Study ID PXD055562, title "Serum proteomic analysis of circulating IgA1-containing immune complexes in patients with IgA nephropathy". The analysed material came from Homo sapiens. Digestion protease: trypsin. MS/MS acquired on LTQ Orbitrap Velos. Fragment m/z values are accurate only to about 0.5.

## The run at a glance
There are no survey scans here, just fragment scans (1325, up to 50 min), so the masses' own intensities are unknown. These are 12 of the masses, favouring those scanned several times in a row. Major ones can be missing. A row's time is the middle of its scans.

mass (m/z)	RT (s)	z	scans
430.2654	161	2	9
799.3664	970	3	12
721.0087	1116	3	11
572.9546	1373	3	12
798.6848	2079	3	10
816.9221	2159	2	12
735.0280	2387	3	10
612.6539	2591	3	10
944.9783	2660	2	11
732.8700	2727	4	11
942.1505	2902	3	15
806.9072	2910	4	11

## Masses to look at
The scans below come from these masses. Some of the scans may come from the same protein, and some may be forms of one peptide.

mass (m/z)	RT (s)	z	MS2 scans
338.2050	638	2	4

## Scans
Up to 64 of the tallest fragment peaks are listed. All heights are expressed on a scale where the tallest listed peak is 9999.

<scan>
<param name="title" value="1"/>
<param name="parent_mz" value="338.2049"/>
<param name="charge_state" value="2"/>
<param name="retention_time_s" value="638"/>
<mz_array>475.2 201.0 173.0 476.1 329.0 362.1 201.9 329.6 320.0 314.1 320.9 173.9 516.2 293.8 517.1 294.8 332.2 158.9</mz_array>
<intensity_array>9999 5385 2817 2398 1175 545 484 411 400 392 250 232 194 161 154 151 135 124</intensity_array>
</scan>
Best candidate: unknown

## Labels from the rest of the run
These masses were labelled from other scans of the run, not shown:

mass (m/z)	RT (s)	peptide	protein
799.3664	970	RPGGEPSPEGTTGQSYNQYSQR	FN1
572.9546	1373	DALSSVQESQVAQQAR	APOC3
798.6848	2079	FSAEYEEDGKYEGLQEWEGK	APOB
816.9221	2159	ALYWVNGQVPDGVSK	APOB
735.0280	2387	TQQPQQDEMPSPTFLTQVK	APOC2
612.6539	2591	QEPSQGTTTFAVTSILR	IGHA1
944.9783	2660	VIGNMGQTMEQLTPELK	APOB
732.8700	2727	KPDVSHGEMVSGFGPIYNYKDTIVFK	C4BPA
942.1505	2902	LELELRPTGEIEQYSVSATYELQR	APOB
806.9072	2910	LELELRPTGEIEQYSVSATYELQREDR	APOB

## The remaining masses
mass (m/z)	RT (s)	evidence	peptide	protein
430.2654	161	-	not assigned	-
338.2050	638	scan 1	not assigned	-
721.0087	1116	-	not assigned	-